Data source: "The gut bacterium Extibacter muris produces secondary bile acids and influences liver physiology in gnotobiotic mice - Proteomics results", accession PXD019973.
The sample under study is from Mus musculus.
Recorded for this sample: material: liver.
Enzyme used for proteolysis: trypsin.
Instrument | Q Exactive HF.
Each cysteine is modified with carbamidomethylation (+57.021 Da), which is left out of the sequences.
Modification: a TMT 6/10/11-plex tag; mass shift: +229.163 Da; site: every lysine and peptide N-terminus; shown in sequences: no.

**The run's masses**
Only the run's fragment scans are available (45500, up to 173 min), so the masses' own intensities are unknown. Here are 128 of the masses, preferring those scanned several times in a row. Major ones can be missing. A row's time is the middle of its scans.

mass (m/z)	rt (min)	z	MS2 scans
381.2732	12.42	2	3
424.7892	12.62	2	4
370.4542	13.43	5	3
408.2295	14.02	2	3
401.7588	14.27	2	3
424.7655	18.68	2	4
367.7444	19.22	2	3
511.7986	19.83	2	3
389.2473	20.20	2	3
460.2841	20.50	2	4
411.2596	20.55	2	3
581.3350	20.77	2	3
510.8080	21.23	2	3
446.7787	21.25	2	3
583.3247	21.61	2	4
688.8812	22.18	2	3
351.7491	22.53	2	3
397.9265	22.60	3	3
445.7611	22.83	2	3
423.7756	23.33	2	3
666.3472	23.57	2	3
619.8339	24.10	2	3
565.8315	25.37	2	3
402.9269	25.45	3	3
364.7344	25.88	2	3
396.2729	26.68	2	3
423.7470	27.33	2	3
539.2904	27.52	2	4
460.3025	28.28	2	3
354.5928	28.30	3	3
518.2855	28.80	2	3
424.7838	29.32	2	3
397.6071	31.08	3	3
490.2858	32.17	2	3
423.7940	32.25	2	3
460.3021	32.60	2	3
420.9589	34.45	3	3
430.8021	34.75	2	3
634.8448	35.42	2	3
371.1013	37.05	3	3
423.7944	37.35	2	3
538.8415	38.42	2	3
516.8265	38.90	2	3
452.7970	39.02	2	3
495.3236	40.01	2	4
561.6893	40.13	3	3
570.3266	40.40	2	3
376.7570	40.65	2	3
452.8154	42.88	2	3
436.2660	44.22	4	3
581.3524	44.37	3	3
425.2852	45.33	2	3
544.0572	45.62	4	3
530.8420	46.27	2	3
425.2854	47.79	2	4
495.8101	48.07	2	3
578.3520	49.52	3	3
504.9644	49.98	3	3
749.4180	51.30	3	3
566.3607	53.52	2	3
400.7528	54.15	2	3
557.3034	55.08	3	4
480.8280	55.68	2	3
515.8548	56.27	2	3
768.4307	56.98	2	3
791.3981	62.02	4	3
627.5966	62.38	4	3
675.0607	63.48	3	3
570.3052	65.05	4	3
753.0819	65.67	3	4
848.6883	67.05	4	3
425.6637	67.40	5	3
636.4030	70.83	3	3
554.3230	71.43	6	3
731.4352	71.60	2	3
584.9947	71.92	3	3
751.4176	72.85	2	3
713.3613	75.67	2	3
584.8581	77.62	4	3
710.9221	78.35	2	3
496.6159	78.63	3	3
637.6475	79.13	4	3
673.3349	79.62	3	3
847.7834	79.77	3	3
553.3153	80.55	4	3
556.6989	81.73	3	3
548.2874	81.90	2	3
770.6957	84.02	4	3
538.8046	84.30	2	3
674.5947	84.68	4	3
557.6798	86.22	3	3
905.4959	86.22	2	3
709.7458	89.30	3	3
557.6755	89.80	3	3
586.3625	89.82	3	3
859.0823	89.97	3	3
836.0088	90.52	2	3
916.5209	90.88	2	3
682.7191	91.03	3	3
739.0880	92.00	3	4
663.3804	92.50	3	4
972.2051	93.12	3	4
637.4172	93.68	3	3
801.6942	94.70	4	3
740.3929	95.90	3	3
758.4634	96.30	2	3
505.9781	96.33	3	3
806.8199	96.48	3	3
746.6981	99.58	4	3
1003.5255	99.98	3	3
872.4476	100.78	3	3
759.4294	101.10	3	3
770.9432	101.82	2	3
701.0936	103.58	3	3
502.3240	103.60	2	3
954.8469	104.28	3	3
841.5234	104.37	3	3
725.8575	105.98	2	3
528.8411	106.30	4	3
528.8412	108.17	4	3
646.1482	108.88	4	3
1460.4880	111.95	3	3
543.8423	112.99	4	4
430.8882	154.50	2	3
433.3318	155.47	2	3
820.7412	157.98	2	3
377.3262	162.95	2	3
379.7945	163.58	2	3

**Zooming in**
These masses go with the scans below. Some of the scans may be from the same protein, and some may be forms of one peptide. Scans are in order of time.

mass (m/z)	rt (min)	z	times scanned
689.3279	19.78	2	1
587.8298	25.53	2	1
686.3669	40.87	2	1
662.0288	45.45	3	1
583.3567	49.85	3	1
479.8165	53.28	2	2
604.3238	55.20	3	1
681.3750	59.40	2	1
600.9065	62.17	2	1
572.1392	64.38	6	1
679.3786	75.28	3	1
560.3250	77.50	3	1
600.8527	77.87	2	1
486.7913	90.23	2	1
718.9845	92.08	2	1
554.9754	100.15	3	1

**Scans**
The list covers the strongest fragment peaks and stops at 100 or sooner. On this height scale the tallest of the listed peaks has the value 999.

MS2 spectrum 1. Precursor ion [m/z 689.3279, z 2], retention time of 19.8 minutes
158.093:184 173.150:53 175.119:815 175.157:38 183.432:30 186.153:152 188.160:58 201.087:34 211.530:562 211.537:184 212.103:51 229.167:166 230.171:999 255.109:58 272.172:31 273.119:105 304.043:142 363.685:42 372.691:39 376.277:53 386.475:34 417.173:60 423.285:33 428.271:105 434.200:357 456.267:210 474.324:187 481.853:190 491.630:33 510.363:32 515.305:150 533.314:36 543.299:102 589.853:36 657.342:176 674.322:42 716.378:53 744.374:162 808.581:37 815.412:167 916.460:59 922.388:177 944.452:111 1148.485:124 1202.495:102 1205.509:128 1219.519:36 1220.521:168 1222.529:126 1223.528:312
Proposed sequence: PESNSAEGSDR
Confidence: confident, 99%
Next best: nothing close
From: 2-hydroxyacyl-CoA lyase 1 (Hacl1, Q9QXE0)
Annotated peaks: 175.119 y1, 434.200 y4, 922.388 y9, 456.267 b2, 543.299 b3, 657.342 b4, 744.374 b5, 815.412 b6, 944.452 b7, 158.093 y1-NH3, 273.119 y2-NH3, 417.173 y4-NH3, 428.271 a2, 515.305 a3, 716.378 a5, 916.460 a7, 230.171 cleaved tag

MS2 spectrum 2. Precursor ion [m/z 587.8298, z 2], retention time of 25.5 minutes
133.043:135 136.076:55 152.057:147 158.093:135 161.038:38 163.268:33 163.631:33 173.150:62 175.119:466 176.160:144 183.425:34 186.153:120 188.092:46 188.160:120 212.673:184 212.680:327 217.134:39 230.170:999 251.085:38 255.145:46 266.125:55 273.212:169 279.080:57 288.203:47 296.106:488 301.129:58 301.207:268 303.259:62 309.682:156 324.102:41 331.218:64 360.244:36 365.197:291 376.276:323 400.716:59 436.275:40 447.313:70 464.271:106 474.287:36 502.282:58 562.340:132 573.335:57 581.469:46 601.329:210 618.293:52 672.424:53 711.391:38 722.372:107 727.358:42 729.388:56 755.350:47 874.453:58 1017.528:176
Proposed sequence: AYHQALSR
Confidence: probable, 95%
Next best: nothing close
From: Perilipin-2 (Plin2, P43883)
Annotated peaks: 175.119 y1, 711.391 y6, 874.453 y7, 301.207 b1, 464.271 b2, 601.329 b3, 729.388 b4, 365.197 b4(2+), 400.716 b5(2+), 158.093 y1-NH3, 273.212 a1, 436.275 a2, 573.335 a3, 136.076 imm. Y, 230.170 cleaved tag

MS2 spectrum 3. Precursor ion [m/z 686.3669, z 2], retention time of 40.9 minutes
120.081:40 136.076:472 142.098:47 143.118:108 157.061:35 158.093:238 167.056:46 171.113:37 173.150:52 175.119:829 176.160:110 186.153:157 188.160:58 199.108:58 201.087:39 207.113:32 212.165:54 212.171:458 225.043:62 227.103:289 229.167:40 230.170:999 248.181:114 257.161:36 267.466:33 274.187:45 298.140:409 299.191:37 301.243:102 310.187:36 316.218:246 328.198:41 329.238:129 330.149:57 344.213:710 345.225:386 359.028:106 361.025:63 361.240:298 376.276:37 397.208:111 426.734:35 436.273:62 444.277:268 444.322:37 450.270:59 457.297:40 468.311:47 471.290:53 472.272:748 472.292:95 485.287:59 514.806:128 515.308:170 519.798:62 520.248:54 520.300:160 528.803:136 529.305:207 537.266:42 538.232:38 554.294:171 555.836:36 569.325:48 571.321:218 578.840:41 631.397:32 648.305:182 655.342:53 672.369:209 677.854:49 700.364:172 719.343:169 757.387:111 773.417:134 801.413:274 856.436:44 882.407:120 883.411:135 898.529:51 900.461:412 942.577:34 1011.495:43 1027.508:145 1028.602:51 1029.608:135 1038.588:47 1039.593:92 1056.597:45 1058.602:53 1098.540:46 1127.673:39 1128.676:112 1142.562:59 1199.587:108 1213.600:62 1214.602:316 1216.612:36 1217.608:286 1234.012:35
Proposed sequence: NQPMTPEAVR
Confidence: confident, 99%
Next best: nothing close
From: Peroxisomal multifunctional enzyme type 2 (Hsd17b4, P51660)
Annotated peaks: 175.119 y1, 274.187 y2, 345.225 y3, 571.321 y5, 672.369 y6, 900.461 y8, 344.213 b1, 472.272 b2, 569.325 b3, 700.364 b4, 801.413 b5, 1027.508 b7, 1098.540 b8, 158.093 y1-NH3, 257.161 y2-NH3, 328.198 y3-NH3, 554.294 y5-NH3, 655.342 y6-NH3, 1011.495 y9-NH3, 316.218 a1, 444.277 a2, 773.417 a5, 677.854 parent-NH3(2+), 298.140 PEA internal, 330.149 PMT internal, 397.208 PEAV internal, 230.170 cleaved tag

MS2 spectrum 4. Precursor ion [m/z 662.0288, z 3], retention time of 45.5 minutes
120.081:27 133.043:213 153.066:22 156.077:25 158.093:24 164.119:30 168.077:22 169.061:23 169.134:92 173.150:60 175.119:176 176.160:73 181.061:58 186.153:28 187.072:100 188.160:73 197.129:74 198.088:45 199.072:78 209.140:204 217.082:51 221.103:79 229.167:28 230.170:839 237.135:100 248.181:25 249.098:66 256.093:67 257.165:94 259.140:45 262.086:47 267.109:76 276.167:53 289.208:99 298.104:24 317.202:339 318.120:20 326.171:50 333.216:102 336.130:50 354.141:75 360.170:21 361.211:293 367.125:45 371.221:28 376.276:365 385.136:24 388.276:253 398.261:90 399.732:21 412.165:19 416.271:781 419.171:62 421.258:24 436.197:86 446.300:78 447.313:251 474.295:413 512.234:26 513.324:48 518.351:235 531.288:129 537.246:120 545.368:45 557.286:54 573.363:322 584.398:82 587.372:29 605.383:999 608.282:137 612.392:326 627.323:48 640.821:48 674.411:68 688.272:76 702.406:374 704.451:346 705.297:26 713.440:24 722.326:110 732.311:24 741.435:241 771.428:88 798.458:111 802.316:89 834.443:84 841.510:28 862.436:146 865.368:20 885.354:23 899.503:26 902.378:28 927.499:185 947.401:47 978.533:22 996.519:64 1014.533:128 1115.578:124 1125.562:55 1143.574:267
Proposed sequence: SVPVEGESEHVSAAK
Confidence: confident, 99%
Next best: nothing close
From: General vesicular transport factor p115 (Uso1, Q9Z1Z0)
Annotated peaks: 376.276 y1, 447.313 y2, 518.351 y3, 605.383 y4, 704.451 y5, 841.510 y6, 421.258 y6(2+), 834.443 y14(2+), 317.202 b1, 416.271 b2, 513.324 b3, 612.392 b4, 741.435 b5, 798.458 b6, 927.499 b7, 1014.533 b8, 1143.574 b9, 640.821 b10(2+), 587.372 y4-H2O, 398.261 b2-H2O, 996.519 b8-H2O, 1125.562 b9-H2O, 289.208 a1, 388.276 a2, 584.398 a4, 713.440 a5, 899.503 a7, 1115.578 a9, 169.061 EG-H2O internal, 169.134 VP-CO internal, 187.072 EG internal, 197.129 VP internal, 199.072 ES-H2O internal, 209.140 HV-CO internal, 217.082 ES internal, 237.135 HV internal, 249.098 EH-H2O internal, 267.109 EH internal, 326.171 PVE internal, 336.130 SEH-H2O internal, 354.141 SEH internal, 512.234 PVEGE internal, 230.170 cleaved tag

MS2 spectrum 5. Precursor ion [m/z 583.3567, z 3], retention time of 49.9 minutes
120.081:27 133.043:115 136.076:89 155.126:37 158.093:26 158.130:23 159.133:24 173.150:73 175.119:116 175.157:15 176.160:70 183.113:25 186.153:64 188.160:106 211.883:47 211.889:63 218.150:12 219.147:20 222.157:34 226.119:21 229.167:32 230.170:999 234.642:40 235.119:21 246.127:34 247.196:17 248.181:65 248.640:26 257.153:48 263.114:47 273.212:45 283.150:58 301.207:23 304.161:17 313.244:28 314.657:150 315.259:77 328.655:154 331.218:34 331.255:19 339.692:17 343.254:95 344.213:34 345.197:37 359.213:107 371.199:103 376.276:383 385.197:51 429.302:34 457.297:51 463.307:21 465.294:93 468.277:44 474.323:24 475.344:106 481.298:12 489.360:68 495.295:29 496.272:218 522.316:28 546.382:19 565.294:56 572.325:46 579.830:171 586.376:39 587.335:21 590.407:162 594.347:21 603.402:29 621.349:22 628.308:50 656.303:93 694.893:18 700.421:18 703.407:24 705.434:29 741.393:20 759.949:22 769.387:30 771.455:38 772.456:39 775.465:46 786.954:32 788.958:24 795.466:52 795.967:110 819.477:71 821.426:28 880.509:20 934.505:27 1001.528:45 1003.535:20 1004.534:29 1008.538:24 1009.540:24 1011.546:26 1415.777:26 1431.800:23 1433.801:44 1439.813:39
Proposed sequence: LNKDNDTLK
Confidence: confident, 99%
Next best: nothing close
From: Golgi reassembly-stacking protein 2 (Gorasp2, Q99JX3)
Annotated peaks: 376.276 y1, 489.360 y2, 590.407 y3, 705.434 y4, 819.477 y5, 934.505 y6, 703.407 y8(2+), 343.254 b1, 457.297 b2, 465.294 b4(2+), 522.316 b5(2+), 579.830 b6(2+), 344.213 y4-H2O(2+), 694.893 y8-NH3(2+), 621.349 b7-H2O(2+), 315.259 a1, 429.302 a2, 587.335 NKD internal, 230.170 cleaved tag

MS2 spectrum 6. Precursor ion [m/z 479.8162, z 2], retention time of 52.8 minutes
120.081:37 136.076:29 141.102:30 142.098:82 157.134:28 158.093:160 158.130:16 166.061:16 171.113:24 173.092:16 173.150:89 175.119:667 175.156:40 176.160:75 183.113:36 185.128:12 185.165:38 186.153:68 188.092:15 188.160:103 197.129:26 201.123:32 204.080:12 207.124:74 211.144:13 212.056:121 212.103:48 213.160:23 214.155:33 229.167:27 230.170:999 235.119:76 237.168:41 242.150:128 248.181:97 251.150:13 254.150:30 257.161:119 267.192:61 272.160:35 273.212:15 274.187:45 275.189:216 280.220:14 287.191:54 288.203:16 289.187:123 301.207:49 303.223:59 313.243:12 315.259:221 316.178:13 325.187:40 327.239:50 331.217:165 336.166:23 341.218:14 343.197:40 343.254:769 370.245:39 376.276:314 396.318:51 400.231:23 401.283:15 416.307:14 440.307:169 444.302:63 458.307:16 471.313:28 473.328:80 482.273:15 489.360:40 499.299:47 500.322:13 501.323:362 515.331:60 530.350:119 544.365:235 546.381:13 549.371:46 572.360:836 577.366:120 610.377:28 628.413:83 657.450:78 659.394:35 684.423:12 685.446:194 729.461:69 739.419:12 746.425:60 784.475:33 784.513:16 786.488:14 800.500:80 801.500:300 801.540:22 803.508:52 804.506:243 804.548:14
Proposed sequence: TLGAIVR
Confidence: confident, 99%
Next best: nothing close
From: Peroxisomal multifunctional enzyme type 2 (Hsd17b4, P51660)
Annotated peaks: 175.119 y1, 274.187 y2, 458.307 y4, 515.331 y5, 628.413 y6, 331.217 b1, 444.302 b2, 501.323 b3, 572.360 b4, 685.446 b5, 784.513 b6, 158.093 y1-NH3, 257.161 y2-NH3, 370.245 y3-NH3, 303.223 a1, 416.307 a2, 473.328 a3, 544.365 a4, 657.450 a5, 242.150 LGA internal, 341.218 GAIV internal, 230.170 cleaved tag

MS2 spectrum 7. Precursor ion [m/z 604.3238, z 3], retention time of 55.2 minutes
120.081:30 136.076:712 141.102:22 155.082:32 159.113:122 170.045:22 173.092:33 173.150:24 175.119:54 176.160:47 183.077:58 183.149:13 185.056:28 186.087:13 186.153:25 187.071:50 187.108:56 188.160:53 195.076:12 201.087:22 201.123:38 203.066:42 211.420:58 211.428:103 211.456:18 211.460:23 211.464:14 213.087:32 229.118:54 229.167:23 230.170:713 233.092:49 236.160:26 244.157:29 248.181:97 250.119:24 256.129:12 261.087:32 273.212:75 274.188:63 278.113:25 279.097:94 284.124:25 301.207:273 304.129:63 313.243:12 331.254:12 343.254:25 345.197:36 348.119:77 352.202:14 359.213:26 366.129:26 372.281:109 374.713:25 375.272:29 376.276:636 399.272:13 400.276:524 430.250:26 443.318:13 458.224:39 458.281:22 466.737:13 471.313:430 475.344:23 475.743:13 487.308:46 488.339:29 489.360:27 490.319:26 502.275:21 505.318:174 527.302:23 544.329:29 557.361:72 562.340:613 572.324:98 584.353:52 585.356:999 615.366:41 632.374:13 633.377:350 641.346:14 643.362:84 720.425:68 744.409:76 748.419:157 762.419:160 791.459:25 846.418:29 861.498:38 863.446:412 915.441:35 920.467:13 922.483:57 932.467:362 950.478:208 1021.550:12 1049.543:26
Proposed sequence: AVANYDSVEAGEK
Confidence: confident, 99%
Next best: nothing close
From: Peroxisomal multifunctional enzyme type 2 (Hsd17b4, P51660)
Annotated peaks: 376.276 y1, 505.318 y2, 562.340 y3, 633.377 y4, 762.419 y5, 301.207 b1, 400.276 b2, 471.313 b3, 585.356 b4, 748.419 b5, 863.446 b6, 950.478 b7, 1049.543 b8, 487.308 y2-H2O, 244.157 y2-H2O(2+), 544.329 y3-H2O, 615.366 y4-H2O, 744.409 y5-H2O, 846.418 b6-NH3, 932.467 b7-H2O, 273.212 a1, 372.281 a2, 443.318 a3, 557.361 a4, 720.425 a5, 922.483 a7, 1021.550 a8, 159.113 SV-CO internal, 173.092 EA-CO internal, 183.077 EA-H2O internal, 185.056 DS-H2O internal, 186.087 AN internal, 187.071 GE internal, 187.108 SV internal, 201.087 EA internal, 201.123 VE-CO internal, 203.066 DS internal, 229.118 VE internal, 250.119 NY-CO internal, 278.113 NY internal, 279.097 YD internal, 348.119 YDS-H2O internal, 366.129 YDS internal, 136.076 imm. Y, 230.170 cleaved tag

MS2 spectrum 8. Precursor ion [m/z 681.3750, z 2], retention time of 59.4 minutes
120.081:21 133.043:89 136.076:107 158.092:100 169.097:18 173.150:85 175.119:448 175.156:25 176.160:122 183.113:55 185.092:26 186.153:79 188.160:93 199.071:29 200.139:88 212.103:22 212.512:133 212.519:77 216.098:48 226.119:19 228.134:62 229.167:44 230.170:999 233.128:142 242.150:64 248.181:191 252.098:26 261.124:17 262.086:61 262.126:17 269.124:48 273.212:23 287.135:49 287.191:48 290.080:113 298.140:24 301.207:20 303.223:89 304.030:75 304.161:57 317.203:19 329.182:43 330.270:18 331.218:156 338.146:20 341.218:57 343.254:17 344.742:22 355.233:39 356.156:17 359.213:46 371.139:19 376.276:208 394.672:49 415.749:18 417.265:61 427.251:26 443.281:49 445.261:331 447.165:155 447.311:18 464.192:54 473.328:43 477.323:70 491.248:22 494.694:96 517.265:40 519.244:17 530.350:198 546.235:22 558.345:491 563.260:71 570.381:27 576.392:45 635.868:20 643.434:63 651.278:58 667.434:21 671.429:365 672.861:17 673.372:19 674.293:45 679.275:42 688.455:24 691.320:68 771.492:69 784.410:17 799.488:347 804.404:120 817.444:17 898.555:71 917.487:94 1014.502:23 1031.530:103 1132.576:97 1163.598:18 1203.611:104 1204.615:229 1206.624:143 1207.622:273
Proposed sequence: TNLLQVCER
Confidence: confident, 99%
Next best: nothing close
From: Vinculin (Vcl, Q64727)
Annotated peaks: 175.119 y1, 304.161 y2, 464.192 y3, 563.260 y4, 691.320 y5, 804.404 y6, 917.487 y7, 1031.530 y8, 331.218 b1, 445.261 b2, 558.345 b3, 671.429 b4, 799.488 b5, 898.555 b6, 158.092 y1-NH3, 287.135 y2-NH3, 447.165 y3-NH3, 546.235 y4-NH3, 674.293 y5-NH3, 1014.502 y8-NH3, 427.251 b2-H2O, 303.223 a1, 417.265 a2, 530.350 a3, 643.434 a4, 771.492 a5, 672.861 parent-NH3(2+), 341.218 NLL internal, 355.233 LLQ internal, 133.043 imm. C(cam), 230.170 cleaved tag

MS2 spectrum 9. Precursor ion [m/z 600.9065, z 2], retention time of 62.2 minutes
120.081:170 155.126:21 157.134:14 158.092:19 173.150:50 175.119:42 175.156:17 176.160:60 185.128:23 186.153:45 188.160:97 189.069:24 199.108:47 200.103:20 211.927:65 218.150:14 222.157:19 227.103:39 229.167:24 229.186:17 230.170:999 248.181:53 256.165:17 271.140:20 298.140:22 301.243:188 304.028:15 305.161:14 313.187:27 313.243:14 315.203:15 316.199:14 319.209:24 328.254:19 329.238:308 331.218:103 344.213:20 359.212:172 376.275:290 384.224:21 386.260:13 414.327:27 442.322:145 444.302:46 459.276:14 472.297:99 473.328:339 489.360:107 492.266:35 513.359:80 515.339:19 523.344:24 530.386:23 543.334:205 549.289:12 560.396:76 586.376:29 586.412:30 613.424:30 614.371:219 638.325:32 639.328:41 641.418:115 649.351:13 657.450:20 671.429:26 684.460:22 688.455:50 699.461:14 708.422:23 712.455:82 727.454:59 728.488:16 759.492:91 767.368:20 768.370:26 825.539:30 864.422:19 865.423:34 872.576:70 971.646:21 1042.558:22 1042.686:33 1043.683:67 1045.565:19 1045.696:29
Proposed sequence: VIAQALK
Confidence: confident, 99%
Next best: nothing close
From: 2-hydroxyacyl-CoA lyase 1 (Hacl1, Q9QXE0)
Annotated peaks: 376.275 y1, 489.360 y2, 560.396 y3, 688.455 y4, 759.492 y5, 872.576 y6, 329.238 b1, 442.322 b2, 513.359 b3, 641.418 b4, 712.455 b5, 825.539 b6, 671.429 y4-NH3, 301.243 a1, 414.327 a2, 613.424 a4, 684.460 a5, 271.140 AQA internal, 313.187 IAQ internal, 384.224 IAQA internal, 230.170 cleaved tag
Likely co-fragmented peptide: ELAALPK [z=2] - 472.297 b2, 473.328 y2, 543.334 b3, 586.412 y3, 614.371 b4, 657.450 y4, 727.454 b5, 728.488 y5

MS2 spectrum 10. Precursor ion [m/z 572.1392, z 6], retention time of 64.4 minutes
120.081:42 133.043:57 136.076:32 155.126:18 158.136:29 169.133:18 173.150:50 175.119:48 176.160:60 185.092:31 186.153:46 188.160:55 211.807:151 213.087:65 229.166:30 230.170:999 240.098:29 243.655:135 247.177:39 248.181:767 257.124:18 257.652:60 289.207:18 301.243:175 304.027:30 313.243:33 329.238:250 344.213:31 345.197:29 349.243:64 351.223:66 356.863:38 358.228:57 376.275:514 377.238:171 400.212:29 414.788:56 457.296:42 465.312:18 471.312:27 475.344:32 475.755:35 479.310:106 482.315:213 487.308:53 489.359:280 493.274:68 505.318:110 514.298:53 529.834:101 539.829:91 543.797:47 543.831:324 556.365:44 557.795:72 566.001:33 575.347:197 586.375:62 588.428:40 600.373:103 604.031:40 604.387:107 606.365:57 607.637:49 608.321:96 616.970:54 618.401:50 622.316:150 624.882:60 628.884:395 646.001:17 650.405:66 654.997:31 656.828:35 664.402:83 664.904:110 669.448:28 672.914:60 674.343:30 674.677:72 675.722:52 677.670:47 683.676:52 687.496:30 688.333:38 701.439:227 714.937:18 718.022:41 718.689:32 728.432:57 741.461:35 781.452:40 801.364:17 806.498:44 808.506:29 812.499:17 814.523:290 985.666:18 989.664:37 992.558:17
Proposed sequence: none found

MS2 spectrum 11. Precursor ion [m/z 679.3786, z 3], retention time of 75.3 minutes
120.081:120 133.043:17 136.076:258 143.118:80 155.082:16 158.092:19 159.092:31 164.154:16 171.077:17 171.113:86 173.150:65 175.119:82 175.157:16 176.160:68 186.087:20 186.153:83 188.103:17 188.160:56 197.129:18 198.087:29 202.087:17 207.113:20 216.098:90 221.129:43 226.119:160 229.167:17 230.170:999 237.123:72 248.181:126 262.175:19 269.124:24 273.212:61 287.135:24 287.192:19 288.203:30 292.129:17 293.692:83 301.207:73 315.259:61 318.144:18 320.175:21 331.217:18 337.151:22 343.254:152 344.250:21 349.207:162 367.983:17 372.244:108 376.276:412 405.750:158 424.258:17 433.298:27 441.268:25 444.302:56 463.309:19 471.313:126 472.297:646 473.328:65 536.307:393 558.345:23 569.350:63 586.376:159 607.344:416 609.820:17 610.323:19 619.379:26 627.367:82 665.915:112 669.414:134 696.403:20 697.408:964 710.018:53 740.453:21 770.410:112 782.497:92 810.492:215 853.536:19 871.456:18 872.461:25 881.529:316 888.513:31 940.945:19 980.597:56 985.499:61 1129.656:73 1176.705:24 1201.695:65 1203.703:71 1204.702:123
Proposed sequence: LEPQIAVANTYACK
Confidence: confident, 99%
Next best: nothing close
From: Perilipin-2 (Plin2, P43883)
Annotated peaks: 376.276 y1, 536.307 y2, 607.344 y3, 770.410 y4, 871.456 y5, 985.499 y6, 343.254 b1, 472.297 b2, 569.350 b3, 697.408 b4, 810.492 b5, 881.529 b6, 980.597 b7, 315.259 a1, 444.302 a2, 669.414 a4, 782.497 a5, 853.536 a6, 143.118 AV-CO internal, 158.092 AN-CO internal, 171.113 AV internal, 186.087 AN internal, 188.103 NT-CO internal, 198.087 NT-H2O internal, 216.098 NT internal, 226.119 PQ internal, 269.124 ANT-H2O internal, 287.135 ANT internal, 133.043 imm. C(cam), 136.076 imm. Y, 230.170 cleaved tag

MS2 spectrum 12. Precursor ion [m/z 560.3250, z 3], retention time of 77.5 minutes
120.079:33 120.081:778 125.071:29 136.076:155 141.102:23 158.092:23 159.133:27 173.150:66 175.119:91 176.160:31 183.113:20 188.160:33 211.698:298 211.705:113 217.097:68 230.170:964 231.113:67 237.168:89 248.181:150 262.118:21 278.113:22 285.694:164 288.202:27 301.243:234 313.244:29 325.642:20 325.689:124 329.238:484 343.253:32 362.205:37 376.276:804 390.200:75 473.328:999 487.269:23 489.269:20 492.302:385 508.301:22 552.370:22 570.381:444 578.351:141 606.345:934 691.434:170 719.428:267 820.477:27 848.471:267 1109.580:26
Proposed sequence: VYNIEFNPPK
Confidence: confident, 99%
Next best: nothing close
From: GTP:AMP phosphotransferase AK3, mitochondrial (Ak3, Q9WTP7)
Annotated peaks: 376.276 y1, 473.328 y2, 237.168 y2(2+), 570.381 y3, 285.694 y3(2+), 329.238 b1, 492.302 b2, 606.345 b3, 719.428 b4, 848.471 b5, 1109.580 b7, 552.370 y3-H2O, 301.243 a1, 578.351 a3, 691.434 a4, 820.477 a5, 262.118 FN internal, 278.113 YN internal, 390.200 IEF internal, 120.081 imm. F, 136.076 imm. Y, 230.170 cleaved tag

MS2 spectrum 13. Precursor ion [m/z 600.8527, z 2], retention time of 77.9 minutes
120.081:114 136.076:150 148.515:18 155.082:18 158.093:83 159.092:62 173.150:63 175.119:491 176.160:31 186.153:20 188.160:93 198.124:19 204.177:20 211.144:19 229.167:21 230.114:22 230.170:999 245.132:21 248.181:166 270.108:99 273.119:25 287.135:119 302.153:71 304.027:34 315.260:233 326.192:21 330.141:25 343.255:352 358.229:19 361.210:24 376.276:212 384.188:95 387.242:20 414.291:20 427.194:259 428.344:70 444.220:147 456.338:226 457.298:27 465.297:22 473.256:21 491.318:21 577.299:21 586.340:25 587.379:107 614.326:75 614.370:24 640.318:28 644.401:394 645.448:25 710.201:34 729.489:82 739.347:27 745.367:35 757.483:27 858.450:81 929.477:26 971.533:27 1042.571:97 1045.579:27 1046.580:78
Proposed sequence: LLMGIPGDR
Confidence: confident, 99%
Next best: nothing close
From: UV excision repair protein RAD23 homolog B (Rad23b, P54728)
Annotated peaks: 175.119 y1, 444.220 y4, 614.326 y6, 745.367 y7, 858.450 y8, 343.255 b1, 456.338 b2, 587.379 b3, 644.401 b4, 757.483 b5, 158.093 y1-NH3, 273.119 y2-NH3, 330.141 y3-NH3, 427.194 y4-NH3, 315.260 a1, 428.344 a2, 729.489 a5, 155.082 PG internal, 211.144 IP internal, 245.132 LM internal, 270.108 PGD internal, 302.153 LMG internal, 230.170 cleaved tag

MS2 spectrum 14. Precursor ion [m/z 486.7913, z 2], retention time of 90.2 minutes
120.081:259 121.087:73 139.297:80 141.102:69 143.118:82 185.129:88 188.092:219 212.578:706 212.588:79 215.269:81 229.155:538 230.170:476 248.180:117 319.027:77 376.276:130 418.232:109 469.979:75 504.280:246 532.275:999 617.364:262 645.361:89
Proposed sequence: MGNIVPL
Confidence: probable, 90%
Next best: nothing close
From: Cytochrome P450 2J5 (Cyp2j5, O54749)
Annotated peaks: 229.155 y2, 418.232 b2, 532.275 b3, 645.361 b4, 504.280 a3, 617.364 a4, 230.170 cleaved tag

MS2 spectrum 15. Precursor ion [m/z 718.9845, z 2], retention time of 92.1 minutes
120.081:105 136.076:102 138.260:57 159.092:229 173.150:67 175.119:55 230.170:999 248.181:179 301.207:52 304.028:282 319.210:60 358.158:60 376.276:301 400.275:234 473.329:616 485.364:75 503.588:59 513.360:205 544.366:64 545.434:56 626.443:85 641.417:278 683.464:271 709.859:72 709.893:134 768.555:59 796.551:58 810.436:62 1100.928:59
Proposed sequence: LGLLGLPAPK
Confidence: confident, 99%
Next best: nothing close
From: Cell division cycle 5-like protein (Cdc5l, Q6A068)
Annotated peaks: 376.276 y1, 473.329 y2, 544.366 y3, 641.417 y4, 400.275 b2, 513.360 b3, 626.443 b4, 683.464 b5, 796.551 b6, 485.364 a3, 768.555 a6, 230.170 cleaved tag

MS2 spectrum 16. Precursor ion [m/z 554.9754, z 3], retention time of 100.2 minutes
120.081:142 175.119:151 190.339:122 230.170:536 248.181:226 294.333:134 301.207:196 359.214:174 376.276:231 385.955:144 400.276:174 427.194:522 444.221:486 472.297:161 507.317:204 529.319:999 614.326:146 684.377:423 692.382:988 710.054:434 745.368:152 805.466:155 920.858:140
Compared with scan 13, the neutral mass is about 462.21 Da heavier. Recurring here: scan 13's y1, y4, y6 and y7. Shifted by that mass: that scan's b1 to 805.466 (b5 here).
Proposed sequence: AVEYLLMGIPGDR
Confidence: confident, 99%
Next best: nothing close
From: UV excision repair protein RAD23 homolog B (Rad23b, P54728)
Annotated peaks: 175.119 y1, 444.221 y4, 614.326 y6, 745.368 y7, 301.207 b1, 400.276 b2, 529.319 b3, 692.382 b4, 805.466 b5, 427.194 y4-NH3, 230.170 cleaved tag

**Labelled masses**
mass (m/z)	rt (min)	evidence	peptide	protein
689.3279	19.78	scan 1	PESNSAEGSDR	Hacl1
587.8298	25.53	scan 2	AYHQALSR	Plin2
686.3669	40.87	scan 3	NQPMTPEAVR	Hsd17b4
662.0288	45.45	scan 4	SVPVEGESEHVSAAK	Uso1
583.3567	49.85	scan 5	LNKDNDTLK	Gorasp2
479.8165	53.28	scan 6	TLGAIVR	Hsd17b4
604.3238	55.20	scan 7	AVANYDSVEAGEK	Hsd17b4
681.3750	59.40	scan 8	TNLLQVCER	Vcl
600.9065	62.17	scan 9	VIAQALK	Hacl1
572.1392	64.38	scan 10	unassigned	-
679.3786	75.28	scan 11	LEPQIAVANTYACK	Plin2
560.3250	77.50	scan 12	VYNIEFNPPK	Ak3
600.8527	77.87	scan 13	LLMGIPGDR	Rad23b
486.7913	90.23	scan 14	MGNIVPL	Cyp2j5
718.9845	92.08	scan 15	LGLLGLPAPK	Cdc5l
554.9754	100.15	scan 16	AVEYLLMGIPGDR	Rad23b

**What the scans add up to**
- Scans 1 and 9: 2 peptides of 2-hydroxyacyl-CoA lyase 1 (Hacl1, Q9QXE0). These scans cover residues 2-12 and 22-28 of its 581 residues.
- Scans 2 and 11: 2 peptides of Perilipin-2 (Plin2, P43883). These scans cover residues 72-85 and 229-236 of its 425 residues.
- Scans 3, 6 and 7: 3 peptides of Peroxisomal multifunctional enzyme type 2 (Hsd17b4, P51660). These scans cover residues 69-81, 252-258 and 261-270 of its 735 residues.
- Scans 13 and 16: 2 peptides of UV excision repair protein RAD23 homolog B (Rad23b, P54728). These scans cover residues 221-233 of its 416 residues.